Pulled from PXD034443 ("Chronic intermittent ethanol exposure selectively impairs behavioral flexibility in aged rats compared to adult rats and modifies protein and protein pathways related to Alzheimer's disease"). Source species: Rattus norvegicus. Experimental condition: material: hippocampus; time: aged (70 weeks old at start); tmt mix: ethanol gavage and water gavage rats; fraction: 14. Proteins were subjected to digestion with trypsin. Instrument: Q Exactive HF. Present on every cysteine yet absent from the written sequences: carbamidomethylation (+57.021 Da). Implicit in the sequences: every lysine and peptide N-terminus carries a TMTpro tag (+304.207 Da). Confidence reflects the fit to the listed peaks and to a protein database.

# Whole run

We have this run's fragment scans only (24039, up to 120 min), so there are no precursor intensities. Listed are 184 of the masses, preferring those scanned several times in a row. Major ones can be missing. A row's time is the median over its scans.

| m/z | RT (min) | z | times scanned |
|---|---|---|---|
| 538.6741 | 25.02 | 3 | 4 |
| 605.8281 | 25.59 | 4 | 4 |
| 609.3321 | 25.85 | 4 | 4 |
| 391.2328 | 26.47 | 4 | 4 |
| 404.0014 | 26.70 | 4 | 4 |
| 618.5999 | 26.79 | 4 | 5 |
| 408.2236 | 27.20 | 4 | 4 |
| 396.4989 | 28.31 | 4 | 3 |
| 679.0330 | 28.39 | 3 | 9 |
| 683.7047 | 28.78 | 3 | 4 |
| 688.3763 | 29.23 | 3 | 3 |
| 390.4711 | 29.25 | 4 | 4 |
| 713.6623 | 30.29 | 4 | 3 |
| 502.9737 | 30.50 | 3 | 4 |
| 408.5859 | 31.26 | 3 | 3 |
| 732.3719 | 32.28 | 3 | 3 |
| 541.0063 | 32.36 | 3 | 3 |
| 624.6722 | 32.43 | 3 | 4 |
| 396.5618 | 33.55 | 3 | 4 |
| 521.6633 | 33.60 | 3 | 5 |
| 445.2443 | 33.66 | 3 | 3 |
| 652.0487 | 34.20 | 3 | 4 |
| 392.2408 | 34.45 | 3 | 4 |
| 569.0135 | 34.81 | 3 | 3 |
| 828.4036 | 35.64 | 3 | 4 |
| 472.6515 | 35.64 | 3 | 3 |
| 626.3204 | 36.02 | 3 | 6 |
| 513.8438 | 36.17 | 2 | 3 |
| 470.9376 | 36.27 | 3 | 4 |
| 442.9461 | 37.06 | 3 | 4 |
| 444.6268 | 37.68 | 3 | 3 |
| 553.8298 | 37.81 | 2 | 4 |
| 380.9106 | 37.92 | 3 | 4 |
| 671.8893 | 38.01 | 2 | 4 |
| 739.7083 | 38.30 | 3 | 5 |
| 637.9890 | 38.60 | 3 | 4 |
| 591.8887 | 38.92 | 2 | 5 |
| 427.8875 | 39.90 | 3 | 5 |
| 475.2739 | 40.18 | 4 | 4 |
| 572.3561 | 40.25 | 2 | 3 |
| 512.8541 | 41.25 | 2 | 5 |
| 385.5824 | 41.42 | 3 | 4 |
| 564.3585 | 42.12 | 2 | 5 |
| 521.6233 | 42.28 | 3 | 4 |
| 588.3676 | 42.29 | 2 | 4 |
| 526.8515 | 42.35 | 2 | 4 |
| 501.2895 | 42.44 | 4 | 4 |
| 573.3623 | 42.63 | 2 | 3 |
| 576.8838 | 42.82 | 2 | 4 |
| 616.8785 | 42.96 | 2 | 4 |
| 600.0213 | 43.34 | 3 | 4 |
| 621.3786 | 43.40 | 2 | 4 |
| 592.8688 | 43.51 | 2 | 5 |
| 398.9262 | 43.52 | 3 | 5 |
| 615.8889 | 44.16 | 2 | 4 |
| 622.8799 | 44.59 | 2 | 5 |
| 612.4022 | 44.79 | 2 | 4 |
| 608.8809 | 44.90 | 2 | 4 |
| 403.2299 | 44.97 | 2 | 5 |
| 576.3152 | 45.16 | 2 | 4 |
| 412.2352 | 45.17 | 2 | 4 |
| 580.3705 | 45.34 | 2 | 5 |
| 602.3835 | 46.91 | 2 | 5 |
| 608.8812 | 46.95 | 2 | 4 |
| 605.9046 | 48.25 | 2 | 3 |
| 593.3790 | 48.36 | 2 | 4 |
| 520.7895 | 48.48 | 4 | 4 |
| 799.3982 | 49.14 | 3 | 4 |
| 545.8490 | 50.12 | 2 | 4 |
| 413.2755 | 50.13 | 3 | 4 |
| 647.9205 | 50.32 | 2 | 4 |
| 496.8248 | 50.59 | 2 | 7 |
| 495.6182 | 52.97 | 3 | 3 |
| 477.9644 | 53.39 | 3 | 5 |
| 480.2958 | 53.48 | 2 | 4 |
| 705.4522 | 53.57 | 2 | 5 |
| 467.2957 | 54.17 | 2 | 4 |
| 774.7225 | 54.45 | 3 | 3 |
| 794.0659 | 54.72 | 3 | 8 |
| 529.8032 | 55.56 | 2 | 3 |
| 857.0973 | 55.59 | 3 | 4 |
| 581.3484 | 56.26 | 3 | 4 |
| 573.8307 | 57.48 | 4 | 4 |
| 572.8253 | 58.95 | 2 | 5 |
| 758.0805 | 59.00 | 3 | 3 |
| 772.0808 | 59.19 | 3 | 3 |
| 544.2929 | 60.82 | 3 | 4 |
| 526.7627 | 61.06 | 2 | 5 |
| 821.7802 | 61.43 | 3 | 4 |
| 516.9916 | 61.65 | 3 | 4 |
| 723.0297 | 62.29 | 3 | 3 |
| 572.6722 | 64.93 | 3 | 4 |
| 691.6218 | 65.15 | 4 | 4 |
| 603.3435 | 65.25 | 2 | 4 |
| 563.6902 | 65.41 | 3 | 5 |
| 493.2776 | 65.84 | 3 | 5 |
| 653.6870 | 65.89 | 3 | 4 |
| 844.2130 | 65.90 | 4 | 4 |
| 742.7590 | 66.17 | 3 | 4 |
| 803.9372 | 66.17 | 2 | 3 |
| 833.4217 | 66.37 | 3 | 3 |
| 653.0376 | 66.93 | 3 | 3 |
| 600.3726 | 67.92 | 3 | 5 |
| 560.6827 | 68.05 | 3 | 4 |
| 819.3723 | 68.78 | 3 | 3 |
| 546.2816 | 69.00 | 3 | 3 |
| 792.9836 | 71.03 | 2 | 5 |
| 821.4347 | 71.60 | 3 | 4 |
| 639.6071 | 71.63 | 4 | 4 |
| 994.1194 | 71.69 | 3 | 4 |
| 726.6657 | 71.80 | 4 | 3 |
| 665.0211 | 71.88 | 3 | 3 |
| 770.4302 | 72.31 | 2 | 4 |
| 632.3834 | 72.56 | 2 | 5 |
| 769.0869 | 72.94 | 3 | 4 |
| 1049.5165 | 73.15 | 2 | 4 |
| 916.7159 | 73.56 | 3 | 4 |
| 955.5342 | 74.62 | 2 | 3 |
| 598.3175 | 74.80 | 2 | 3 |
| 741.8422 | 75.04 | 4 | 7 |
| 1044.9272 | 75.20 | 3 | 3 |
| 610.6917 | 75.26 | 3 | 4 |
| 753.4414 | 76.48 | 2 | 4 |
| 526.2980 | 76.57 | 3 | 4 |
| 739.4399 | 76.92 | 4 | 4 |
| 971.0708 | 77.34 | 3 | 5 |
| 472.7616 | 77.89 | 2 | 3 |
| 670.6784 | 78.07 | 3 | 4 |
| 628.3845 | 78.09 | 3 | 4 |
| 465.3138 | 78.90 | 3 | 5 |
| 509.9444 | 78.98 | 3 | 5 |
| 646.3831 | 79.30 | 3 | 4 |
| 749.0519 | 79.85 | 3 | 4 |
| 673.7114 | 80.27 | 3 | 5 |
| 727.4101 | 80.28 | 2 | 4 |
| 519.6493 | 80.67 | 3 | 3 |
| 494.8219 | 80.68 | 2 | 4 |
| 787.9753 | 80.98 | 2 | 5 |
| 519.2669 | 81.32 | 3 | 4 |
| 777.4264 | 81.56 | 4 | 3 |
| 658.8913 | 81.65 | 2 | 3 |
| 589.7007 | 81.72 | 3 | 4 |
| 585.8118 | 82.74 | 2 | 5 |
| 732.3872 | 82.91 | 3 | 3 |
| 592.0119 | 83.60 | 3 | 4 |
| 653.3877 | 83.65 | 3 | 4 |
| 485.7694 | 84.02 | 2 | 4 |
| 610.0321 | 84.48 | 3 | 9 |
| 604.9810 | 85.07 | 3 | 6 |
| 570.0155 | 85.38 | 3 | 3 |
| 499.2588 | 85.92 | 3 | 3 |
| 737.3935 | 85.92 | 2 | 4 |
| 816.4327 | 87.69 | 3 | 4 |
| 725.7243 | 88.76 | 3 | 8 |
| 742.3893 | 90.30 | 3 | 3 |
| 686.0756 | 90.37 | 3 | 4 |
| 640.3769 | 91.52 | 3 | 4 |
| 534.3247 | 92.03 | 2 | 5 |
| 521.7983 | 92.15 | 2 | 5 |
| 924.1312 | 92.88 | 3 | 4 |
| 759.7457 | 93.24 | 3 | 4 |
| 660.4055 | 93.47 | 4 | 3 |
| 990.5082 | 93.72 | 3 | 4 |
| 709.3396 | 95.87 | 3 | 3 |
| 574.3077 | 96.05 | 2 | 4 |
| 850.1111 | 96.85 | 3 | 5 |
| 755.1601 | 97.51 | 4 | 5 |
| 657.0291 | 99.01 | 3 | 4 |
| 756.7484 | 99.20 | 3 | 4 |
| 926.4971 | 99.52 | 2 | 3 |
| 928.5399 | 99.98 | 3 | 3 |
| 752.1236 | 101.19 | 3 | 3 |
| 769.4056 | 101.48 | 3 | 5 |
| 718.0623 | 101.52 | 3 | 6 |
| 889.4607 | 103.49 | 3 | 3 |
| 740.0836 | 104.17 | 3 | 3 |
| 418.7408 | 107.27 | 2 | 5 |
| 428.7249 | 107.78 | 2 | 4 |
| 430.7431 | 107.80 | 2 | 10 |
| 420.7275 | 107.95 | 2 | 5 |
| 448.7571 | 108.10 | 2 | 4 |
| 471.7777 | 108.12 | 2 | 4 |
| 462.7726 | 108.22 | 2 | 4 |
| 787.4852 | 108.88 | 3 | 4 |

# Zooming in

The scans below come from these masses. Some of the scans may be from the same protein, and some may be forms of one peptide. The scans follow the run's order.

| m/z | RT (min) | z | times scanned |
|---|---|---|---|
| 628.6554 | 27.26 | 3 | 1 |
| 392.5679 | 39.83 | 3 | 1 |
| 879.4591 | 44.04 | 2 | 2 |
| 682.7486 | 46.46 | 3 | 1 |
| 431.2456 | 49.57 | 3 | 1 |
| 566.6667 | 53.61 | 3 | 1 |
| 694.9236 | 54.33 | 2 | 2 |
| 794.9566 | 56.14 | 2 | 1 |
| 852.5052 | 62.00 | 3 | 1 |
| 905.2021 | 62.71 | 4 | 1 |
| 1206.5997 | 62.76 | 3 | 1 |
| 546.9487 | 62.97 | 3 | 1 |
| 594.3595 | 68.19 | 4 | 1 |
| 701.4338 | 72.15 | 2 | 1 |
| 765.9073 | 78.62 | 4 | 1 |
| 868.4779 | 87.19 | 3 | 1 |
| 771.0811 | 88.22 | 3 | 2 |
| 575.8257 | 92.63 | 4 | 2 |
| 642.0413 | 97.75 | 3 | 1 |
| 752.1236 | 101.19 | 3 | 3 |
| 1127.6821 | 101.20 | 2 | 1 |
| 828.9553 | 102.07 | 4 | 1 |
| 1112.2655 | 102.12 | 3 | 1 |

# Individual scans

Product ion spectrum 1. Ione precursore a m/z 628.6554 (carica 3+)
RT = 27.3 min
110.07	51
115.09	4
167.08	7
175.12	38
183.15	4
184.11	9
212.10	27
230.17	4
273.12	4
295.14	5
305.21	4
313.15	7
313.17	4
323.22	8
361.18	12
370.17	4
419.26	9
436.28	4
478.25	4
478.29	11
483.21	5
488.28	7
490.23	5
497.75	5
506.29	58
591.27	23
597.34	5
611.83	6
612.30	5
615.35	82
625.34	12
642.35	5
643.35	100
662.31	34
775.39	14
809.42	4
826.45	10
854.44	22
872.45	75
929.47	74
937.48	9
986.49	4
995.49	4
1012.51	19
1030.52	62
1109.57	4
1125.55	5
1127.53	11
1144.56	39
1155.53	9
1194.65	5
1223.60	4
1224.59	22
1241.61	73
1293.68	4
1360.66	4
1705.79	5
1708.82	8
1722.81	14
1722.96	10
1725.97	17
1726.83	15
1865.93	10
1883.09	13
First choice: GGSHPNTGPLATEADR
Chance of being right: 99%
Protein: Pleckstrin homology domain containing A5 (Plekha5, E9PTG5)
Peak identities:
643.35 → b4
615.35 → a4
872.45 → y8
929.47 → y9
1241.61 → y12
1030.52 → y10
506.29 → b3
110.07 → Imm-H
1144.56 → y11
175.12 → y1
662.31 → y6
212.10 → internal PN
591.27 → y5
854.44 → b6
1224.59 → y12-17
1012.51 → b8
775.39 → y7
625.34 → b4-18
361.18 → y3
1127.53 → y11-17
478.29 → a3
826.45 → a6
937.48 → b7-18
184.11 → internal PN-28
419.26 → b2
488.28 → b3-18
313.15 → internal PNT
611.83 → b10(2+)
497.75 → b8-18(2+)
490.23 → y4
295.14 → internal PNT-18
612.30 → y12-18(2+)
1293.68 → b11
313.17 → b4-18(2+)
370.17 → internal PNTG
478.25 → b7(2+)
1223.60 → y12-18
1109.57 → b9
273.12 → y2-17
305.21 → whole tag
1360.66 → y13-18
995.49 → b8-17

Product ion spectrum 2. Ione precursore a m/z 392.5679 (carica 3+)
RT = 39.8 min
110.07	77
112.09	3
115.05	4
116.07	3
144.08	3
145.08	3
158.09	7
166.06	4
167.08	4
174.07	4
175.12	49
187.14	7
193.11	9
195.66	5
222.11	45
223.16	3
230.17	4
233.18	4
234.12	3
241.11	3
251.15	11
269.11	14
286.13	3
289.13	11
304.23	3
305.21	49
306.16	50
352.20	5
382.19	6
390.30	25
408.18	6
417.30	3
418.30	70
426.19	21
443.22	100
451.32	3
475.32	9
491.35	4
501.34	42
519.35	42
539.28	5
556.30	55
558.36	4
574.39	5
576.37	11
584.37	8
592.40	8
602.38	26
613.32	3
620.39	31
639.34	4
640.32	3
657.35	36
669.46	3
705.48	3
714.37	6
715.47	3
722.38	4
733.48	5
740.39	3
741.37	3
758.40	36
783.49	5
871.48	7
First choice: LTTLHMR
Chance of being right: 99%
Protein: Leucine-rich repeat transmembrane neuronal protein 1 (Lrrtm1, D4A6D8)
Peak identities:
443.22 → y3
110.07 → Imm-H
418.30 → b1
556.30 → y4
306.16 → y2
175.12 → y1
305.21 → whole tag
222.11 → y3(2+)
519.35 → b2
501.34 → b2-18
657.35 → y5
758.40 → y6
620.39 → b3
602.38 → b3-18
390.30 → a1
426.19 → y3-17
269.11 → internal HM
251.15 → internal LH
289.13 → y2-17
592.40 → a3
158.09 → y1-17
733.48 → b4
352.20 → internal TLH
539.28 → y4-17
491.35 → a2
639.34 → y5-18
241.11 → internal HM-28
715.47 → b4-18
112.09 → Imm-R-17
705.48 → a4
640.32 → y5-17
740.39 → y6-18
741.37 → y6-17
223.16 → internal LH-28

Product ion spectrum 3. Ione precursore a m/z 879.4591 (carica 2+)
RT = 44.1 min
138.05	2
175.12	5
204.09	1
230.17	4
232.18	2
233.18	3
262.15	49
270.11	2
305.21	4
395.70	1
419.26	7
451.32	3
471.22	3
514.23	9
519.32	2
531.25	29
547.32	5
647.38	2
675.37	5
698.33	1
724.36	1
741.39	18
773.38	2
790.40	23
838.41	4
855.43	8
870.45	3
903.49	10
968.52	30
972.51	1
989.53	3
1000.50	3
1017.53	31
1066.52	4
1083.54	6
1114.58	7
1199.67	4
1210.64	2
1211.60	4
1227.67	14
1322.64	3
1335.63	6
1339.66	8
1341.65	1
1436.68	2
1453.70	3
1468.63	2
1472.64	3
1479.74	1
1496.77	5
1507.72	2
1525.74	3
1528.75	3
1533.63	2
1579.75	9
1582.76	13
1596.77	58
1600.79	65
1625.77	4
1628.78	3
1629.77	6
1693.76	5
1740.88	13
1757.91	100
First choice: NQQDLNPIPGDSR
Chance of being right: 99%
Protein: Netrin receptor DCC (Dcc, Q63155)
Peak identities:
1757.91 → precursor
262.15 → y2
1017.53 → b6
968.52 → y9
531.25 → y5
790.40 → b4
741.39 → y7
1227.67 → b8
903.49 → b5
514.23 → y5-17
1339.66 → y12
855.43 → y8
419.26 → b1
1114.58 → b7
1083.54 → y10
1496.77 → b11
175.12 → y1
675.37 → b3
547.32 → b2
1066.52 → y10-17
305.21 → whole tag
1211.60 → y11
1199.67 → a8
838.41 → y8-17
989.53 → a6
471.22 → internal QDLN
1000.50 → b6-17
1322.64 → y12-17
870.45 → precursor-18(2+)
1210.64 → b8-17
773.38 → b4-17
519.32 → a2
270.11 → internal PGD
647.38 → a3
1479.74 → b11-17
724.36 → y7-17

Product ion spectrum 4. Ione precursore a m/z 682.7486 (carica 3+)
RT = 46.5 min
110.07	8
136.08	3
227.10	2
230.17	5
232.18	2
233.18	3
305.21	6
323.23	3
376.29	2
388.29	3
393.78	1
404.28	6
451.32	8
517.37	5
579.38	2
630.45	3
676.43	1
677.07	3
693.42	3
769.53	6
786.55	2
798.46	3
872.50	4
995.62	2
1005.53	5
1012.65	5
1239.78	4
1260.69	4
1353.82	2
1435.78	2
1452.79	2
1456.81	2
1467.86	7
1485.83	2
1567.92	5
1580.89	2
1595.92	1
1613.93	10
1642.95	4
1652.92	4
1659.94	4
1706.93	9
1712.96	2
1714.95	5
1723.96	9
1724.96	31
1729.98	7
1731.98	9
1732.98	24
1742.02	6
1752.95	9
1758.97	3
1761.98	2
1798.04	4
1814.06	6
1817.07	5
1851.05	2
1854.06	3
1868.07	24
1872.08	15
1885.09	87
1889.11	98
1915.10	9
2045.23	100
First choice: VLIRPEVQNNQK
Chance of being right: 90%
Protein: Pleckstrin homology domain containing A5 (Plekha5, E9PTG5)
Peak identities:
451.32 → y1
1467.86 → b10
404.28 → b1
305.21 → whole tag
769.53 → b4-17
1012.65 → b6
1567.92 → a11
517.37 → b2
1239.78 → b8
1642.95 → y11
1260.69 → y8
630.45 → b3
677.07 → precursor-17(3+)
798.46 → b11(2+)
693.42 → y3
995.62 → b6-17
579.38 → y2
1353.82 → b9
376.29 → a1
786.55 → b4
393.78 → b4(2+)
1595.92 → b11

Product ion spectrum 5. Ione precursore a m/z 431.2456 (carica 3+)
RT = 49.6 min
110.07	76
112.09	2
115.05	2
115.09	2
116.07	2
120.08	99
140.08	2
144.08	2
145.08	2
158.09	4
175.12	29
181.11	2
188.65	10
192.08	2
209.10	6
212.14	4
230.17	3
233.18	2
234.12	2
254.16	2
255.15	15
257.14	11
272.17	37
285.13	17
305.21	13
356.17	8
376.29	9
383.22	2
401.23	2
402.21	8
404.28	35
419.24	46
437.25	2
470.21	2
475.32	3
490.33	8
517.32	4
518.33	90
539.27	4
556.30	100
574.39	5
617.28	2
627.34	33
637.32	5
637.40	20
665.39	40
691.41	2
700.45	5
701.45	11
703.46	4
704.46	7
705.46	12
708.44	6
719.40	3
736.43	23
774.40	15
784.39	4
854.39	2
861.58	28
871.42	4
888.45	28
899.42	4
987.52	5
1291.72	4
First choice: VNFAHFPR
Chance of being right: 99%
Protein: Leucine-rich repeat transmembrane neuronal protein 1 (Lrrtm1, D4A6D8)
Peak identities:
556.30 → y4
120.08 → Imm-F
518.33 → b2
110.07 → Imm-H
419.24 → y3
665.39 → b3
272.17 → y2
404.28 → b1
627.34 → y5
175.12 → y1
888.45 → y7
736.43 → b4
637.40 → a3
285.13 → internal HF
255.15 → y2-17
774.40 → y6
305.21 → whole tag
257.14 → internal HF-28
376.29 → a1
402.21 → y3-17
490.33 → a2
356.17 → internal FAH
209.10 → internal AH
708.44 → a4
1291.72 → precursor
539.27 → y4-17
158.09 → y1-17
871.42 → y7-17
719.40 → b4-17
112.09 → Imm-R-17
181.11 → internal AH-28
437.25 → b5(2+)
401.23 → y3-18
254.16 → y2-18
470.21 → internal NFAH

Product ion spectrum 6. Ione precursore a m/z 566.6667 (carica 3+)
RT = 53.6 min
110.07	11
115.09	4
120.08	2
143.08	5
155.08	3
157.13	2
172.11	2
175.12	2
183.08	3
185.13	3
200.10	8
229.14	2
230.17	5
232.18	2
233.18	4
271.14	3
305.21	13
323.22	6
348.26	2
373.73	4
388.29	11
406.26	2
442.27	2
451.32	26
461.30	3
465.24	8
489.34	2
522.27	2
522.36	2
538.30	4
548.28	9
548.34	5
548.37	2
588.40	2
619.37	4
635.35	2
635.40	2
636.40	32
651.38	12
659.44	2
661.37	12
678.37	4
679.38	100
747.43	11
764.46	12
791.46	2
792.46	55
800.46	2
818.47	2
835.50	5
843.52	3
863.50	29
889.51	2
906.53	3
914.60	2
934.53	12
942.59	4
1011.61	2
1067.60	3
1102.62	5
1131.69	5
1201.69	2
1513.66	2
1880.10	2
First choice: CTLLAAQANK
Chance of being right: 99%
Protein: Ankyrin repeat and FYVE domain containing 1 (Ankfy1, A0A8I5Y6Q8)
Peak identities:
679.38 → b3
792.46 → b4
636.40 → y3
863.50 → b5
451.32 → y1
305.21 → whole tag
661.37 → b3-18
934.53 → b6
764.46 → y4
651.38 → a3
747.43 → y4-17
548.28 → b2-18
200.10 → internal AQ
465.24 → b1
143.08 → internal AA
835.50 → y5
548.34 → y2-17
115.09 → internal AA-28
538.30 → a2
619.37 → y3-17
271.14 → internal AAQ
906.53 → y6
185.13 → internal LA
172.11 → internal AQ-28
889.51 → y6-17
818.47 → y5-17
157.13 → internal LA-28

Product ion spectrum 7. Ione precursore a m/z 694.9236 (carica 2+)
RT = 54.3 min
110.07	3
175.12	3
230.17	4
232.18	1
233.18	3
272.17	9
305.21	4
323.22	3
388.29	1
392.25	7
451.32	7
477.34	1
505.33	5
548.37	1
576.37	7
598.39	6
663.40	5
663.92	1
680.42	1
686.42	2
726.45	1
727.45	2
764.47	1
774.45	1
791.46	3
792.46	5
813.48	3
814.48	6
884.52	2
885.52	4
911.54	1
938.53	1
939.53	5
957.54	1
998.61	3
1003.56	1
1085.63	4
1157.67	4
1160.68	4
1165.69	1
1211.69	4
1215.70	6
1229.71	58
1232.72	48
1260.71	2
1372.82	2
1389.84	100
First choice: SLASQFK
Chance of being right: 90%
Protein: Developmentally-regulated GTP-binding protein 2 (Drg2, A6HF46)
Peak identities:
576.37 → b3
451.32 → y1
392.25 → b1
598.39 → y2
505.33 → b2
663.40 → b4
305.21 → whole tag
791.46 → b5
813.48 → y4
884.52 → y5
477.34 → a2
548.37 → a3
938.53 → b6
726.45 → y3

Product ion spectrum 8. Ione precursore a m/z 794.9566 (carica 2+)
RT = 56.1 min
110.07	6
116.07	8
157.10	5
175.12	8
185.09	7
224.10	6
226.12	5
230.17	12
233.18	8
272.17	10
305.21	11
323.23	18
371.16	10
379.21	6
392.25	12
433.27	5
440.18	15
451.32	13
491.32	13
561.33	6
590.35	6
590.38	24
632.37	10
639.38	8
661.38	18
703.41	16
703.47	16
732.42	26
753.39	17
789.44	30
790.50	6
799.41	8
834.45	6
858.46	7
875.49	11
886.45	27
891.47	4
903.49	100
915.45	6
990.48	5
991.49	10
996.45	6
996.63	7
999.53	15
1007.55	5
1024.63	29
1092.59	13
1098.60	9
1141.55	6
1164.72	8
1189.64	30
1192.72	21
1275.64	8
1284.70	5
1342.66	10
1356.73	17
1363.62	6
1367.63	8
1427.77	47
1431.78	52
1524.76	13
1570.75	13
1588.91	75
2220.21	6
First choice: SVVISCGMK
Chance of being right: 99%
Protein: Developmentally-regulated GTP-binding protein 2 (Drg2, A6HF46)
Peak identities:
1588.91 → precursor
886.45 → y5
590.38 → b3
703.47 → b4
999.53 → y6
491.32 → b2
451.32 → y1
392.25 → b1
305.21 → whole tag
1098.60 → y7
639.38 → y3
799.41 → y4
790.50 → b5
1007.55 → b7

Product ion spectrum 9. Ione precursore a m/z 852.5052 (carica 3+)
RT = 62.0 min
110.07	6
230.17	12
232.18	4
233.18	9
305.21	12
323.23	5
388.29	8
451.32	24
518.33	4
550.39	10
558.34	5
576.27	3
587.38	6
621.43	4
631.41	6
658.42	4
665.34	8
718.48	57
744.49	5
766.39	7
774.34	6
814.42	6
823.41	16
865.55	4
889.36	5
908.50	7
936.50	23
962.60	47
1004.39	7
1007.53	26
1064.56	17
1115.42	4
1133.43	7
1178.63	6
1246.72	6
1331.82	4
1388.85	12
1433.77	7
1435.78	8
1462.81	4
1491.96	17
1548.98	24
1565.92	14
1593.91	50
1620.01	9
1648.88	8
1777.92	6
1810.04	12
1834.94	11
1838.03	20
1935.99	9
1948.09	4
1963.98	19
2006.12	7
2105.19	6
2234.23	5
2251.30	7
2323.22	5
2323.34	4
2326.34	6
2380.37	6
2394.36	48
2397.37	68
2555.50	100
First choice: GSSETGLAGPKPFPAVK
Chance of being right: 99%
Protein: Pleckstrin homology domain containing A5 (Plekha5, E9PTG5)
Peak identities:
2555.50 → precursor
718.48 → y4
1593.91 → b11
962.60 → y6
1007.53 → b8
451.32 → y1
1548.98 → y9
936.50 → b7
1838.03 → b13
1064.56 → b9
1491.96 → y8
823.41 → b6
1565.92 → a11
1810.04 → a13
305.21 → whole tag
550.39 → y2
1620.01 → y10
665.34 → b4
908.50 → a7
2006.12 → b15
766.39 → b5
2105.19 → b16
587.38 → internal GPK
865.55 → y5
621.43 → y3
658.42 → internal AGPK

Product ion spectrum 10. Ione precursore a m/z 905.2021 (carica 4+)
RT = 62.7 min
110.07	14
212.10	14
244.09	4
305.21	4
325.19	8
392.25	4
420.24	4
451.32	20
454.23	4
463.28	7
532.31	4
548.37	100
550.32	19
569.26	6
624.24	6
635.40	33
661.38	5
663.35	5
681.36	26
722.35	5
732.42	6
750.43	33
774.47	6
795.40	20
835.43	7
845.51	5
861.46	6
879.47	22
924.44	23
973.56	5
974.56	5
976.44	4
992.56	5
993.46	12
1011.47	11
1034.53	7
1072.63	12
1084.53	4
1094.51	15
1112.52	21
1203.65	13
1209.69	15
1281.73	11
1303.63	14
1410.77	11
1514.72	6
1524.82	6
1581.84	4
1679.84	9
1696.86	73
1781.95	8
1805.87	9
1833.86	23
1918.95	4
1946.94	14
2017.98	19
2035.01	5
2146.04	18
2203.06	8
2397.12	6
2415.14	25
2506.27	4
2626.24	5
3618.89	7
First choice: SASMNESTPTGITDHIAQGPDPNLEDSPK
Chance of being right: 99%
Protein: OCIA domain-containing protein 1 (Ociad1, Q5XIG4)
Peak identities:
548.37 → y2
635.40 → y3
750.43 → y4
681.36 → b4
2415.14 → b21
1833.86 → b15
924.44 → b6
879.47 → y5
1112.52 → b8
795.40 → b5
451.32 → y1
2017.98 → b17
550.32 → b3
2146.04 → b18
1094.51 → b8-18
212.10 → internal PN
110.07 → Imm-H
1946.94 → b16
1203.65 → y8
993.46 → b7-18
1011.47 → b7
1805.87 → a15
2203.06 → b19
325.19 → internal PNL
463.28 → b2
861.46 → y5-18
2397.12 → b21-18
569.26 → internal PNLED
732.42 → y4-18
2626.24 → b23
992.56 → y6
663.35 → b4-18
392.25 → b1
2506.27 → y21
244.09 → internal NE
454.23 → internal PNLE
305.21 → whole tag
1918.95 → a16
1084.53 → a8
532.31 → b3-18

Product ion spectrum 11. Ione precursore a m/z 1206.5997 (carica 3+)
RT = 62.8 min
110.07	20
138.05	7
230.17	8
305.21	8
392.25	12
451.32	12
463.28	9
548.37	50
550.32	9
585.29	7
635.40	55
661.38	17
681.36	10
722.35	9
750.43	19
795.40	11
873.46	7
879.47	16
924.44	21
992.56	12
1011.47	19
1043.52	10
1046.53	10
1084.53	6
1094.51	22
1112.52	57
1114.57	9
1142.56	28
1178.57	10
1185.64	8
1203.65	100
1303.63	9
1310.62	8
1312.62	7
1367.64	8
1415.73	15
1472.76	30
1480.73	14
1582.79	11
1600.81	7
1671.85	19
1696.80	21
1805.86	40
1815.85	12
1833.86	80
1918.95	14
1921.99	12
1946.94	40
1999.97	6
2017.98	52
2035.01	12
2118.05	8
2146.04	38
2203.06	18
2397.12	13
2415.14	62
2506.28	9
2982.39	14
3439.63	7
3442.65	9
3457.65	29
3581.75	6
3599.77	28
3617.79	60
Same neutral mass as scan 10, in a different charge state and at about the same time. Shared peaks include that scan's y1, y2, y3, y4, y5, y6, y8 and y21.
First choice: SASMNESTPTGITDHIAQGPDPNLEDSPK
Chance of being right: 99%
Protein: OCIA domain-containing protein 1 (Ociad1, Q5XIG4)
Peak identities:
1203.65 → y8
1833.86 → b15
2415.14 → b21
3617.79 → precursor
1112.52 → b8
635.40 → y3
2017.98 → b17
548.37 → y2
1946.94 → b16
1805.86 → a15
2146.04 → b18
1472.76 → y11
1094.51 → b8-18
924.44 → b6
1696.80 → b14
110.07 → Imm-H
1671.85 → y13
750.43 → y4
1011.47 → b7
2203.06 → b19
879.47 → y5
1415.73 → y10
1480.73 → b12
1918.95 → a16
2397.12 → b21-18
451.32 → y1
1815.85 → b15-18
992.56 → y6
392.25 → b1
1921.99 → y15
795.40 → b5
681.36 → b4
2506.28 → y21
550.32 → b3
463.28 → b2
1310.62 → b10
1367.64 → b11
305.21 → whole tag
2118.05 → a18
1185.64 → y8-18
585.29 → internal PTGITD
1600.81 → y12
1084.53 → a8
1999.97 → b17-18

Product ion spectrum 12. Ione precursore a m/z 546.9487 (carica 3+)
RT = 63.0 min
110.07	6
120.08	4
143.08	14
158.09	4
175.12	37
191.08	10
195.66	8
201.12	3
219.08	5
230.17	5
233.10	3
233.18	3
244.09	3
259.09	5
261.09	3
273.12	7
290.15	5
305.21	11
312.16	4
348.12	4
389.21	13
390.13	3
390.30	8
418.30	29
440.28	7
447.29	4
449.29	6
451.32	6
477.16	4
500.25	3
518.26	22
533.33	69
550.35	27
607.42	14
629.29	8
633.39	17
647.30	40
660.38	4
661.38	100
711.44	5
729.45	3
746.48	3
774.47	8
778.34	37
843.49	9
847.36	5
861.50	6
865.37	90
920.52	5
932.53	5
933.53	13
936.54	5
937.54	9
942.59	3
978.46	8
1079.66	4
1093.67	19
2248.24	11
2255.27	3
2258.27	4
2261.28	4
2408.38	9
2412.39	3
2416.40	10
First choice: IDQISMEEVDR
Chance of being right: 99%
Protein: Developmentally-regulated GTP-binding protein 2 (Drg2, A6HF46)
Peak identities:
661.38 → b3
865.37 → y7
533.33 → b2
647.30 → y5
175.12 → y1
778.34 → y6
418.30 → b1
518.26 → y4
633.39 → a3
389.21 → y3
305.21 → whole tag
191.08 → internal SM-28
843.49 → b5-18
774.47 → b4
390.30 → a1
629.29 → y5-18
978.46 → y8
273.12 → y2-17
861.50 → b5
290.15 → y2
259.09 → internal EE
219.08 → internal SM
847.36 → y7-18
158.09 → y1-17
348.12 → internal SME
477.16 → internal SMEE
390.13 → internal MEE
261.09 → internal ME
201.12 → internal IS
746.48 → a4
244.09 → internal DQ
500.25 → y4-18
233.10 → internal ME-28

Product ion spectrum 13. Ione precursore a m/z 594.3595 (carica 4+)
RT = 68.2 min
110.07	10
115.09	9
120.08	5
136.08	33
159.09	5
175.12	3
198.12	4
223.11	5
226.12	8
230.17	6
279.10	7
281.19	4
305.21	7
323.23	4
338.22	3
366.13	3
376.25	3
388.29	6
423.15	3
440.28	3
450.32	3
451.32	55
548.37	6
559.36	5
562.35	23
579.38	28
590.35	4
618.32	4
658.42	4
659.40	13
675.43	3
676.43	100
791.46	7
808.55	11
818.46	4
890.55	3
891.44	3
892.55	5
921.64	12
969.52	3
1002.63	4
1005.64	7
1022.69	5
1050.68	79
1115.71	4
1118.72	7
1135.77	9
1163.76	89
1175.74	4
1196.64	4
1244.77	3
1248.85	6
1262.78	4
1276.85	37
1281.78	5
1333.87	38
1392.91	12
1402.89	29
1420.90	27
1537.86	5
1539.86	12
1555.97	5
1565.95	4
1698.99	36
First choice: AKIELLGSYDPQK
Chance of being right: 99%
Protein: Low molecular weight phosphotyrosine protein phosphatase (Acp1, P41498)
Peak identities:
676.43 → y3
1163.76 → b5
1050.68 → b4
451.32 → y1
1333.87 → b7
1276.85 → b6
1698.99 → b10
136.08 → Imm-Y
1402.89 → b8-18
579.38 → y2
1420.90 → b8
562.35 → y2-17
659.40 → y3-17
921.64 → b3
1392.91 → a8
808.55 → b2
1135.77 → a5
226.12 → internal PQ
305.21 → whole tag
791.46 → y4
279.10 → internal YD
1248.85 → a6
1022.69 → a4
1565.95 → b9-18
658.42 → y3-18
198.12 → internal PQ-28
376.25 → b1
423.15 → internal GSYD
366.13 → internal SYD

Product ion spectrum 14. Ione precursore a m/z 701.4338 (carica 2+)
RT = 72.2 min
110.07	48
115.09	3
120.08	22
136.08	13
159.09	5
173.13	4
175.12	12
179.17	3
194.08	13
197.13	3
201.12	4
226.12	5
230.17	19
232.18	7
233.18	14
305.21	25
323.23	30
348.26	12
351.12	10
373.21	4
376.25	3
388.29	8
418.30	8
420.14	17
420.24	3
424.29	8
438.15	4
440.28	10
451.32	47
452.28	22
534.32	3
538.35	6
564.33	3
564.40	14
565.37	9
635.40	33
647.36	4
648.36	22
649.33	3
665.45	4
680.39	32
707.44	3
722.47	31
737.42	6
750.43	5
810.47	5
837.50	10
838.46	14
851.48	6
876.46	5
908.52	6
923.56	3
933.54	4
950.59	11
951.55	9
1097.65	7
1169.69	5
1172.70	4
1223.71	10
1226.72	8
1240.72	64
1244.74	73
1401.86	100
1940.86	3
First choice: FLDGTLK
Chance of being right: 99%
Protein: Galactose mutarotase (Galm, Q66HG4)
Peak identities:
1401.86 → precursor
451.32 → y1
680.39 → b3
722.47 → y4
305.21 → whole tag
120.08 → Imm-F
452.28 → b1
564.40 → y2
838.46 → b5
950.59 → y6
837.50 → y5
951.55 → b6
565.37 → b2
424.29 → a1
737.42 → b4
810.47 → a5
665.45 → y3
933.54 → b6-18

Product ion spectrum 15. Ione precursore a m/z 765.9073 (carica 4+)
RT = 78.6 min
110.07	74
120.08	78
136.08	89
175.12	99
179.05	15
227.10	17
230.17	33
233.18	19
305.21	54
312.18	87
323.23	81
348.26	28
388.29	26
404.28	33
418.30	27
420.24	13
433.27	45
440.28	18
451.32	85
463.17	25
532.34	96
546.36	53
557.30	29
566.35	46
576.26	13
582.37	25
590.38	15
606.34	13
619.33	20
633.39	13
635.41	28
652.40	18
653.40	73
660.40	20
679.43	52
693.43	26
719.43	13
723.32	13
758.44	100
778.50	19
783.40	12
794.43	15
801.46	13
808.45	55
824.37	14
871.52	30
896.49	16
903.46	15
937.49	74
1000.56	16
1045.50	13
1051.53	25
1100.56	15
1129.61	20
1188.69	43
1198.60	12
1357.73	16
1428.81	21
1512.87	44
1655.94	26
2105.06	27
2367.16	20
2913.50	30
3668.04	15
First choice: VQPEIEELDPSPSM[+15.9949]PGQQVLDK
Chance of being right: 99%
Protein: Synaptotagmin-5 (Syt5, P47861)
Peak identities:
758.44 → b4
532.34 → b2
451.32 → y1
305.21 → whole tag
679.43 → y3
566.35 → y2
1188.69 → y8
404.28 → b1
871.52 → b5
1129.61 → b7
778.50 → y4
1000.56 → b6

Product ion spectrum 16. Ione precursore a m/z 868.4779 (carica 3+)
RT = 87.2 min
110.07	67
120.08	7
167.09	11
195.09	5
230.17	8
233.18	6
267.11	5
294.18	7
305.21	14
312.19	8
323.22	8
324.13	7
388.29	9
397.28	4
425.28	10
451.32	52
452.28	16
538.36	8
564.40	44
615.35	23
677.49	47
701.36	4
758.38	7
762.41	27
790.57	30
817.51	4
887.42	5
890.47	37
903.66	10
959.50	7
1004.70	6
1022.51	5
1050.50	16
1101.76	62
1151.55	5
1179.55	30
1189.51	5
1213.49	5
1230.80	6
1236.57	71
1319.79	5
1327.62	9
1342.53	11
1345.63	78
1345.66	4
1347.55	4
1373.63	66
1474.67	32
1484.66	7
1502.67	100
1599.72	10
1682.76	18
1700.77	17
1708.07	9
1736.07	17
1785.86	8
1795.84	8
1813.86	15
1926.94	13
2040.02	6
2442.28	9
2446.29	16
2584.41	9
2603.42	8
First choice: FYFQCEGHEPTLLLIK
Chance of being right: 99%
Protein: TBC1 domain family member 24 (Tbc1d24, A0A0G2K5B0)
Peak identities:
1502.67 → b9
1345.63 → a8
1236.57 → b7
110.07 → Imm-H
1373.63 → b8
1101.76 → y7
451.32 → y1
677.49 → y3
564.40 → y2
890.47 → b4
1474.67 → a9
1179.55 → b6
790.57 → y4
762.41 → b3
615.35 → b2
1682.76 → b11-18
1700.77 → b11
1050.50 → b5
452.28 → b1
1813.86 → b12
305.21 → whole tag
1926.94 → b13
167.09 → internal GH-28
903.66 → y5
425.28 → internal PTLL
1599.72 → b10
1785.86 → a12
538.36 → internal PTLLL
312.19 → internal PTL
1795.84 → b12-18
2603.42 → precursor
120.08 → Imm-F
1484.66 → b9-18
324.13 → internal EGH
294.18 → internal PTL-18
1230.80 → y8
2040.02 → b14
1004.70 → y6
1151.55 → a6
195.09 → internal GH
267.11 → internal HE
1022.51 → a5

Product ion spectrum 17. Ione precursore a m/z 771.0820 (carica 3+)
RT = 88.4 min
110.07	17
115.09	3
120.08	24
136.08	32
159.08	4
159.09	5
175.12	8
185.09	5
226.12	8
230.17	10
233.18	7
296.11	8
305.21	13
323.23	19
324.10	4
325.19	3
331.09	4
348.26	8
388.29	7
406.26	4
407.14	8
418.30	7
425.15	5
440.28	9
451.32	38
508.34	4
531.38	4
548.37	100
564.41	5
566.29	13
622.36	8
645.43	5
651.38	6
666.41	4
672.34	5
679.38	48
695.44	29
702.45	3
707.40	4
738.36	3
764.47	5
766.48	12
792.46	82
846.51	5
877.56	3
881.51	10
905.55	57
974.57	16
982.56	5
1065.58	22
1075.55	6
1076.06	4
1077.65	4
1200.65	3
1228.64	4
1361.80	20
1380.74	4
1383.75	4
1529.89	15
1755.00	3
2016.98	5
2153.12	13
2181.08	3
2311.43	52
First choice: TCLLICYTTN[+0.9840]AFPK
Chance of being right: 99%
Protein: Rho-related GTP-binding protein RhoG (Rhog, Q32PX6)
Peak identities:
548.37 → y2
792.46 → b4
905.55 → b5
679.38 → b3
451.32 → y1
136.08 → Imm-Y
695.44 → y3
120.08 → Imm-F
1065.58 → b6
305.21 → whole tag
566.29 → b2
766.48 → y4
881.51 → y5
407.14 → internal CYT-18
296.11 → internal CY-28
651.38 → a3
982.56 → y6
764.47 → a4
425.15 → internal CYT
406.26 → b1
1228.64 → b7
324.10 → internal CY
1200.65 → a7
877.56 → a5

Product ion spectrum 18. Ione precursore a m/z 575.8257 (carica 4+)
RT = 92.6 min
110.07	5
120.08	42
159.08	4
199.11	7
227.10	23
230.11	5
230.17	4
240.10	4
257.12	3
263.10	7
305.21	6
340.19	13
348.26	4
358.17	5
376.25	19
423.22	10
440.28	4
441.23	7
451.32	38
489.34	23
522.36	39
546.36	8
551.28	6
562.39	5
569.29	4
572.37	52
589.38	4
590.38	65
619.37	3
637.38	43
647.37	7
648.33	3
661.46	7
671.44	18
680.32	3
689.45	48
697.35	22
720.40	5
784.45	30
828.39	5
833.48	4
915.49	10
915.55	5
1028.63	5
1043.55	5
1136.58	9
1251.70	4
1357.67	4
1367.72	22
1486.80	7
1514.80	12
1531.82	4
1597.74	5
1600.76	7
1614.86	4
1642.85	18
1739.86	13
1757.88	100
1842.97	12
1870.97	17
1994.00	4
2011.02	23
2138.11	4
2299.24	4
First choice: ALTVPELTQQMFDAK
Chance of being right: 99%
Protein: Tubulin beta-4B chain (Tubb4b, Q6P9T8) (or a close relative)
Peak identities:
590.38 → b3
572.37 → b3-18
689.45 → b4
637.38 → y3
120.08 → Imm-F
522.36 → y2
451.32 → y1
784.45 → y4
489.34 → b2
227.10 → internal PE
1367.72 → y9-18
697.35 → internal PELTQQ
376.25 → b1
671.44 → b4-18
340.19 → internal PEL
1514.80 → y10
915.49 → y5
441.23 → internal PELT
263.10 → internal FD
199.11 → internal PE-28
661.46 → a4
305.21 → whole tag
915.55 → b6
230.11 → internal TQ
358.17 → internal TQQ
1028.63 → b7
1043.55 → y6
562.39 → a3
569.29 → internal PELTQ
348.26 → a1
257.12 → internal QQ
619.37 → y3-18

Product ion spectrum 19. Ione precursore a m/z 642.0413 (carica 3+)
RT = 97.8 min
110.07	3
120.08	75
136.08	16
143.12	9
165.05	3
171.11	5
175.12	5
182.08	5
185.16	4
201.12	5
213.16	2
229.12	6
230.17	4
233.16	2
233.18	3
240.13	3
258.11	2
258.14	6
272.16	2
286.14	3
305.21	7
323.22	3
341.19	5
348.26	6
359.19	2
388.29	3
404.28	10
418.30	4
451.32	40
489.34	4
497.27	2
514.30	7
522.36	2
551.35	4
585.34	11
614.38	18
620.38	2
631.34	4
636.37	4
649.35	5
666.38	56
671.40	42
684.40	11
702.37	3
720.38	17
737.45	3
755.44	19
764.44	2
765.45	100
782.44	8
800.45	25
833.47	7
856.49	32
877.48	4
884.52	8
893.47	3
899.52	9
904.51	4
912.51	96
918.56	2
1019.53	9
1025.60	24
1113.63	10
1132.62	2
First choice: VFDVFLVEGYK
Chance of being right: 99%
Protein: TBC1 domain family member 24 (Tbc1d24, A0A0G2K5B0)
Peak identities:
765.45 → b4
912.51 → b5
120.08 → Imm-F
666.38 → b3
671.40 → y3
451.32 → y1
800.45 → y4
1025.60 → b6
614.38 → y2
136.08 → Imm-Y
404.28 → b1
899.52 → y5
884.52 → a5
782.44 → y4-18
305.21 → whole tag
229.12 → internal VE
201.12 → internal VE-28
185.16 → internal LV-28
551.35 → b2
636.37 → precursor-17(3+)
737.45 → a4
286.14 → internal VEG
213.16 → internal LV

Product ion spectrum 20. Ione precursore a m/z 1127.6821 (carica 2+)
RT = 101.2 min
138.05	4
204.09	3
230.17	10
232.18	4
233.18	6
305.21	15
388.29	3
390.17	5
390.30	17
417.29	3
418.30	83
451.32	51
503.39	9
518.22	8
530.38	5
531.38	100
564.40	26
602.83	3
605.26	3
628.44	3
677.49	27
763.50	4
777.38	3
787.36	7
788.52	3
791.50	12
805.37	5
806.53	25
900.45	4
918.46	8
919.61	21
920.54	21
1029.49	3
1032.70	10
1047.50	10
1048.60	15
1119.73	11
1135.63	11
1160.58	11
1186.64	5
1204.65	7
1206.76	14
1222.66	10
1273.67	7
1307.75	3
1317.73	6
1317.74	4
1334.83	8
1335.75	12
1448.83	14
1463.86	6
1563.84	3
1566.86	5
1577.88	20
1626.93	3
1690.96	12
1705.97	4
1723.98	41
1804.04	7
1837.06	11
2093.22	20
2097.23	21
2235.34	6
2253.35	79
First choice: LLPYEQSSLLELIK
Chance of being right: 99%
Protein: WASH complex subunit 4 (Washc4, A0ABK0LHS6)
Peak identities:
531.38 → b2
418.30 → b1
451.32 → y1
1723.98 → y12
677.49 → y3
564.40 → y2
806.53 → y4
919.61 → y5
920.54 → b5
1577.88 → b11
390.30 → a1
1048.60 → b6
305.21 → whole tag
1448.83 → b10
1206.76 → y8
1335.75 → b9
791.50 → b4
1690.96 → b12
1119.73 → y7
1135.63 → b7
1837.06 → y13
1222.66 → b8
1032.70 → y6
503.39 → a2
518.22 → internal PYEQ
1334.83 → y9
1204.65 → b8-18
1804.04 → b13
1463.86 → y10
390.17 → internal PYE
1317.74 → b9-18
763.50 → a4
1705.97 → y12-18
788.52 → y4-18
1307.75 → a9
605.26 → internal PYEQS
1626.93 → y11
628.44 → b3

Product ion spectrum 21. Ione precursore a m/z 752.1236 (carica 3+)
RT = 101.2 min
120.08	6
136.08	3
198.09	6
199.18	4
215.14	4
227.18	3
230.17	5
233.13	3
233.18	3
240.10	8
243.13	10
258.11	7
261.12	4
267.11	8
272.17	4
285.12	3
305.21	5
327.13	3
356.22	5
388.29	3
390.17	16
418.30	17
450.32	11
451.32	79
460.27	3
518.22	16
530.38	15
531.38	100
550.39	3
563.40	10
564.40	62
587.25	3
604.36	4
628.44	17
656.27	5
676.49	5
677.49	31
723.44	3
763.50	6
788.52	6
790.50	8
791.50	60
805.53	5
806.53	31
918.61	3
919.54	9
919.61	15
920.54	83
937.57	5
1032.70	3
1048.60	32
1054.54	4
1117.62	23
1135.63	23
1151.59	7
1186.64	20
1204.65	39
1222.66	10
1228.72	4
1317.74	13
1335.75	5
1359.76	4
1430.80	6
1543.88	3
Same neutral mass as scan 20, at another charge and at about the same time. Recurring here: scan 20's b8, b9, y1, y2, y3, y4, y5 and y6.
First choice: LLPYEQSSLLELIK
Chance of being right: 99%
Protein: WASH complex subunit 4 (Washc4, A0ABK0LHS6)
Peak identities:
531.38 → b2
920.54 → b5
451.32 → y1
564.40 → y2
791.50 → b4
1204.65 → b8-18
1048.60 → b6
806.53 → y4
677.49 → y3
1117.62 → b7-18
1135.63 → b7
418.30 → b1
628.44 → b3
390.17 → internal PYE
518.22 → internal PYEQ
919.61 → y5
1317.74 → b9-18
1222.66 → b8
243.13 → internal LE
240.10 → internal EQ-18
258.11 → internal EQ
763.50 → a4
788.52 → y4-18
305.21 → whole tag
1335.75 → b9
356.22 → internal LLE
199.18 → internal LL-28
215.14 → internal LE-28
261.12 → internal PY
227.18 → internal LL
136.08 → Imm-Y
1032.70 → y6
233.13 → internal PY-28
723.44 → y10-18(2+)

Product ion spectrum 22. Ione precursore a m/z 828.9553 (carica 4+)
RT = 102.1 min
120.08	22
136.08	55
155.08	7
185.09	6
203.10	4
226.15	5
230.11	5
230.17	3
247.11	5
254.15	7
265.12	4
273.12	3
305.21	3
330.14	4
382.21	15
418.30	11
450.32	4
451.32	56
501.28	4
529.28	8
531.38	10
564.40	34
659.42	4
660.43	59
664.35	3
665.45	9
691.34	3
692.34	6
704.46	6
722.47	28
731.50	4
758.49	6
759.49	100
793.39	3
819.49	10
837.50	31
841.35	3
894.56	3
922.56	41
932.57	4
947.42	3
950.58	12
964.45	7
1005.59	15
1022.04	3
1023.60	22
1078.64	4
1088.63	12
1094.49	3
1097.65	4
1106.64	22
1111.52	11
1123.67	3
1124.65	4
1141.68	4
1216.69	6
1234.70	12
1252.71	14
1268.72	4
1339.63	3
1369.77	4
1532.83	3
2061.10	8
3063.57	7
Relative to scan 14, the neutral mass is about 1910.94 Da heavier. The peaks in common include that scan's y1, y2, y3, y4, y5 and y6.
First choice: ILEVYTTQPGVQFYTGNFLDGTLK
Chance of being right: 99%
Protein: Galactose mutarotase (Galm, Q66HG4)
Peak identities:
759.49 → b4
660.43 → b3
451.32 → y1
136.08 → Imm-Y
922.56 → b5
564.40 → y2
837.50 → y5
722.47 → y4
1106.64 → b7-18
1023.60 → b6
120.08 → Imm-F
382.21 → internal QPGV
1005.59 → b6-18
1252.71 → b8
950.58 → y6
1234.70 → b8-18
418.30 → b1
531.38 → b2
819.49 → y5-18
665.45 → y3
2061.10 → y16
529.28 → internal PGVQF
155.08 → internal PG
254.15 → internal PGV
704.46 → y4-18
692.34 → internal PGVQFY
185.09 → internal TT-18
230.11 → internal TQ
247.11 → internal YT-18
1097.65 → y7
932.57 → y6-18
1124.65 → b7
265.12 → internal YT
731.50 → a4
1268.72 → y9
1369.77 → y10
203.10 → internal TT
305.21 → whole tag
273.12 → internal TGN
1022.04 → y16-18(2+)
894.56 → a5
1532.83 → y11

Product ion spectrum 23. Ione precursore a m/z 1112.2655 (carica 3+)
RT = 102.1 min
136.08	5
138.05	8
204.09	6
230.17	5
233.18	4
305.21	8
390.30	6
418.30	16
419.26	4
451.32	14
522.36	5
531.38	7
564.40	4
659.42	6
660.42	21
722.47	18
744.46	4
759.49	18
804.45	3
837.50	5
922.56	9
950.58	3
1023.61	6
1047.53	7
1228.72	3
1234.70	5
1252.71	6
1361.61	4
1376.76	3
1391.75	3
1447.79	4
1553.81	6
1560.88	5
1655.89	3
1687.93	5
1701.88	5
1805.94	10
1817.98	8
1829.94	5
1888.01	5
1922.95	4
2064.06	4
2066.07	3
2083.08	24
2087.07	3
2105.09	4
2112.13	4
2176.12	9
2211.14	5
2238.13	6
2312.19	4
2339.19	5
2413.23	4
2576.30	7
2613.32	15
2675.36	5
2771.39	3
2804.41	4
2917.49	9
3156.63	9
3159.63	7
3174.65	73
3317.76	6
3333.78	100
First choice: not identified

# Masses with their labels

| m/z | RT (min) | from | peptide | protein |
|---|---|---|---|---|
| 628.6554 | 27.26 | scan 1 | GGSHPNTGPLATEADR | Plekha5 |
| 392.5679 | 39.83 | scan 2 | LTTLHMR | Lrrtm1 |
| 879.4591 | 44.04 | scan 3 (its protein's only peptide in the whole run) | NQQDLNPIPGDSR | Dcc (rests on one peptide) |
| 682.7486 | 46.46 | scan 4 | VLIRPEVQNNQK | Plekha5 |
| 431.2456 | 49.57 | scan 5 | VNFAHFPR | Lrrtm1 |
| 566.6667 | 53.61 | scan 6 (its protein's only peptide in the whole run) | CTLLAAQANK | Ankfy1 (rests on one peptide) |
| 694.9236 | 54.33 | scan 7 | SLASQFK | Drg2 |
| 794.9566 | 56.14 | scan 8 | SVVISCGMK | Drg2 |
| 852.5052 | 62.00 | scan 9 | GSSETGLAGPKPFPAVK | Plekha5 |
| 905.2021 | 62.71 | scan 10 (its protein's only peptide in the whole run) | SASMNESTPTGITDHIAQGPDPNLEDSPK | Ociad1 (rests on one peptide) |
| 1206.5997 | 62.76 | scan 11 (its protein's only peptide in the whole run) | SASMNESTPTGITDHIAQGPDPNLEDSPK | Ociad1 (rests on one peptide) |
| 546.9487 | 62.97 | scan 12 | IDQISMEEVDR | Drg2 |
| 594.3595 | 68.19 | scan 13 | AKIELLGSYDPQK | Acp1 |
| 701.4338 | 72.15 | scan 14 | FLDGTLK | Galm |
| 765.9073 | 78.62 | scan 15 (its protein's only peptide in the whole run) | VQPEIEELDPSPSM[+15.9949]PGQQVLDK | Syt5 (rests on one peptide) |
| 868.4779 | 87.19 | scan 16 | FYFQCEGHEPTLLLIK | Tbc1d24 |
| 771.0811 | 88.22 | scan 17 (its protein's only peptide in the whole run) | TCLLICYTTN[+0.9840]AFPK | Rhog (rests on one peptide) |
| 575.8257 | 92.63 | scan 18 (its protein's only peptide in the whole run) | ALTVPELTQQMFDAK | Tubb4b (or a close relative) (rests on one peptide) |
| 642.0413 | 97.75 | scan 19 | VFDVFLVEGYK | Tbc1d24 |
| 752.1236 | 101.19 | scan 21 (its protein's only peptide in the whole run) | LLPYEQSSLLELIK | Washc4 (rests on one peptide) |
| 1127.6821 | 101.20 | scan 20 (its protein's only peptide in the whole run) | LLPYEQSSLLELIK | Washc4 (rests on one peptide) |
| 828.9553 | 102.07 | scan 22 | ILEVYTTQPGVQFYTGNFLDGTLK | Galm |
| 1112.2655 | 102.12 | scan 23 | no label | - |

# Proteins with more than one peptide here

- Scans 1, 4 and 9: 3 peptides of Pleckstrin homology domain containing A5 (Plekha5, E9PTG5). These scans cover residues 305-316, 395-410 and 883-899 of its 1281 residues.
- Scans 2 and 5: 2 peptides of Leucine-rich repeat transmembrane neuronal protein 1 (Lrrtm1, D4A6D8). These scans cover residues 163-169 and 224-231 of its 523 residues.
- Scans 7, 8 and 12: 3 peptides of Developmentally-regulated GTP-binding protein 2 (Drg2, A6HF46). These scans cover residues 248-258, 265-273 and 325-331 of its 364 residues.
- Scans 14 and 22: 2 peptides of Galactose mutarotase (Galm, Q66HG4). These scans cover residues 268-291 of its 342 residues.
- Scans 16 and 19: 2 peptides of TBC1 domain family member 24 (Tbc1d24, A0A0G2K5B0). These scans cover residues 228-238 and 382-397 of its 562 residues.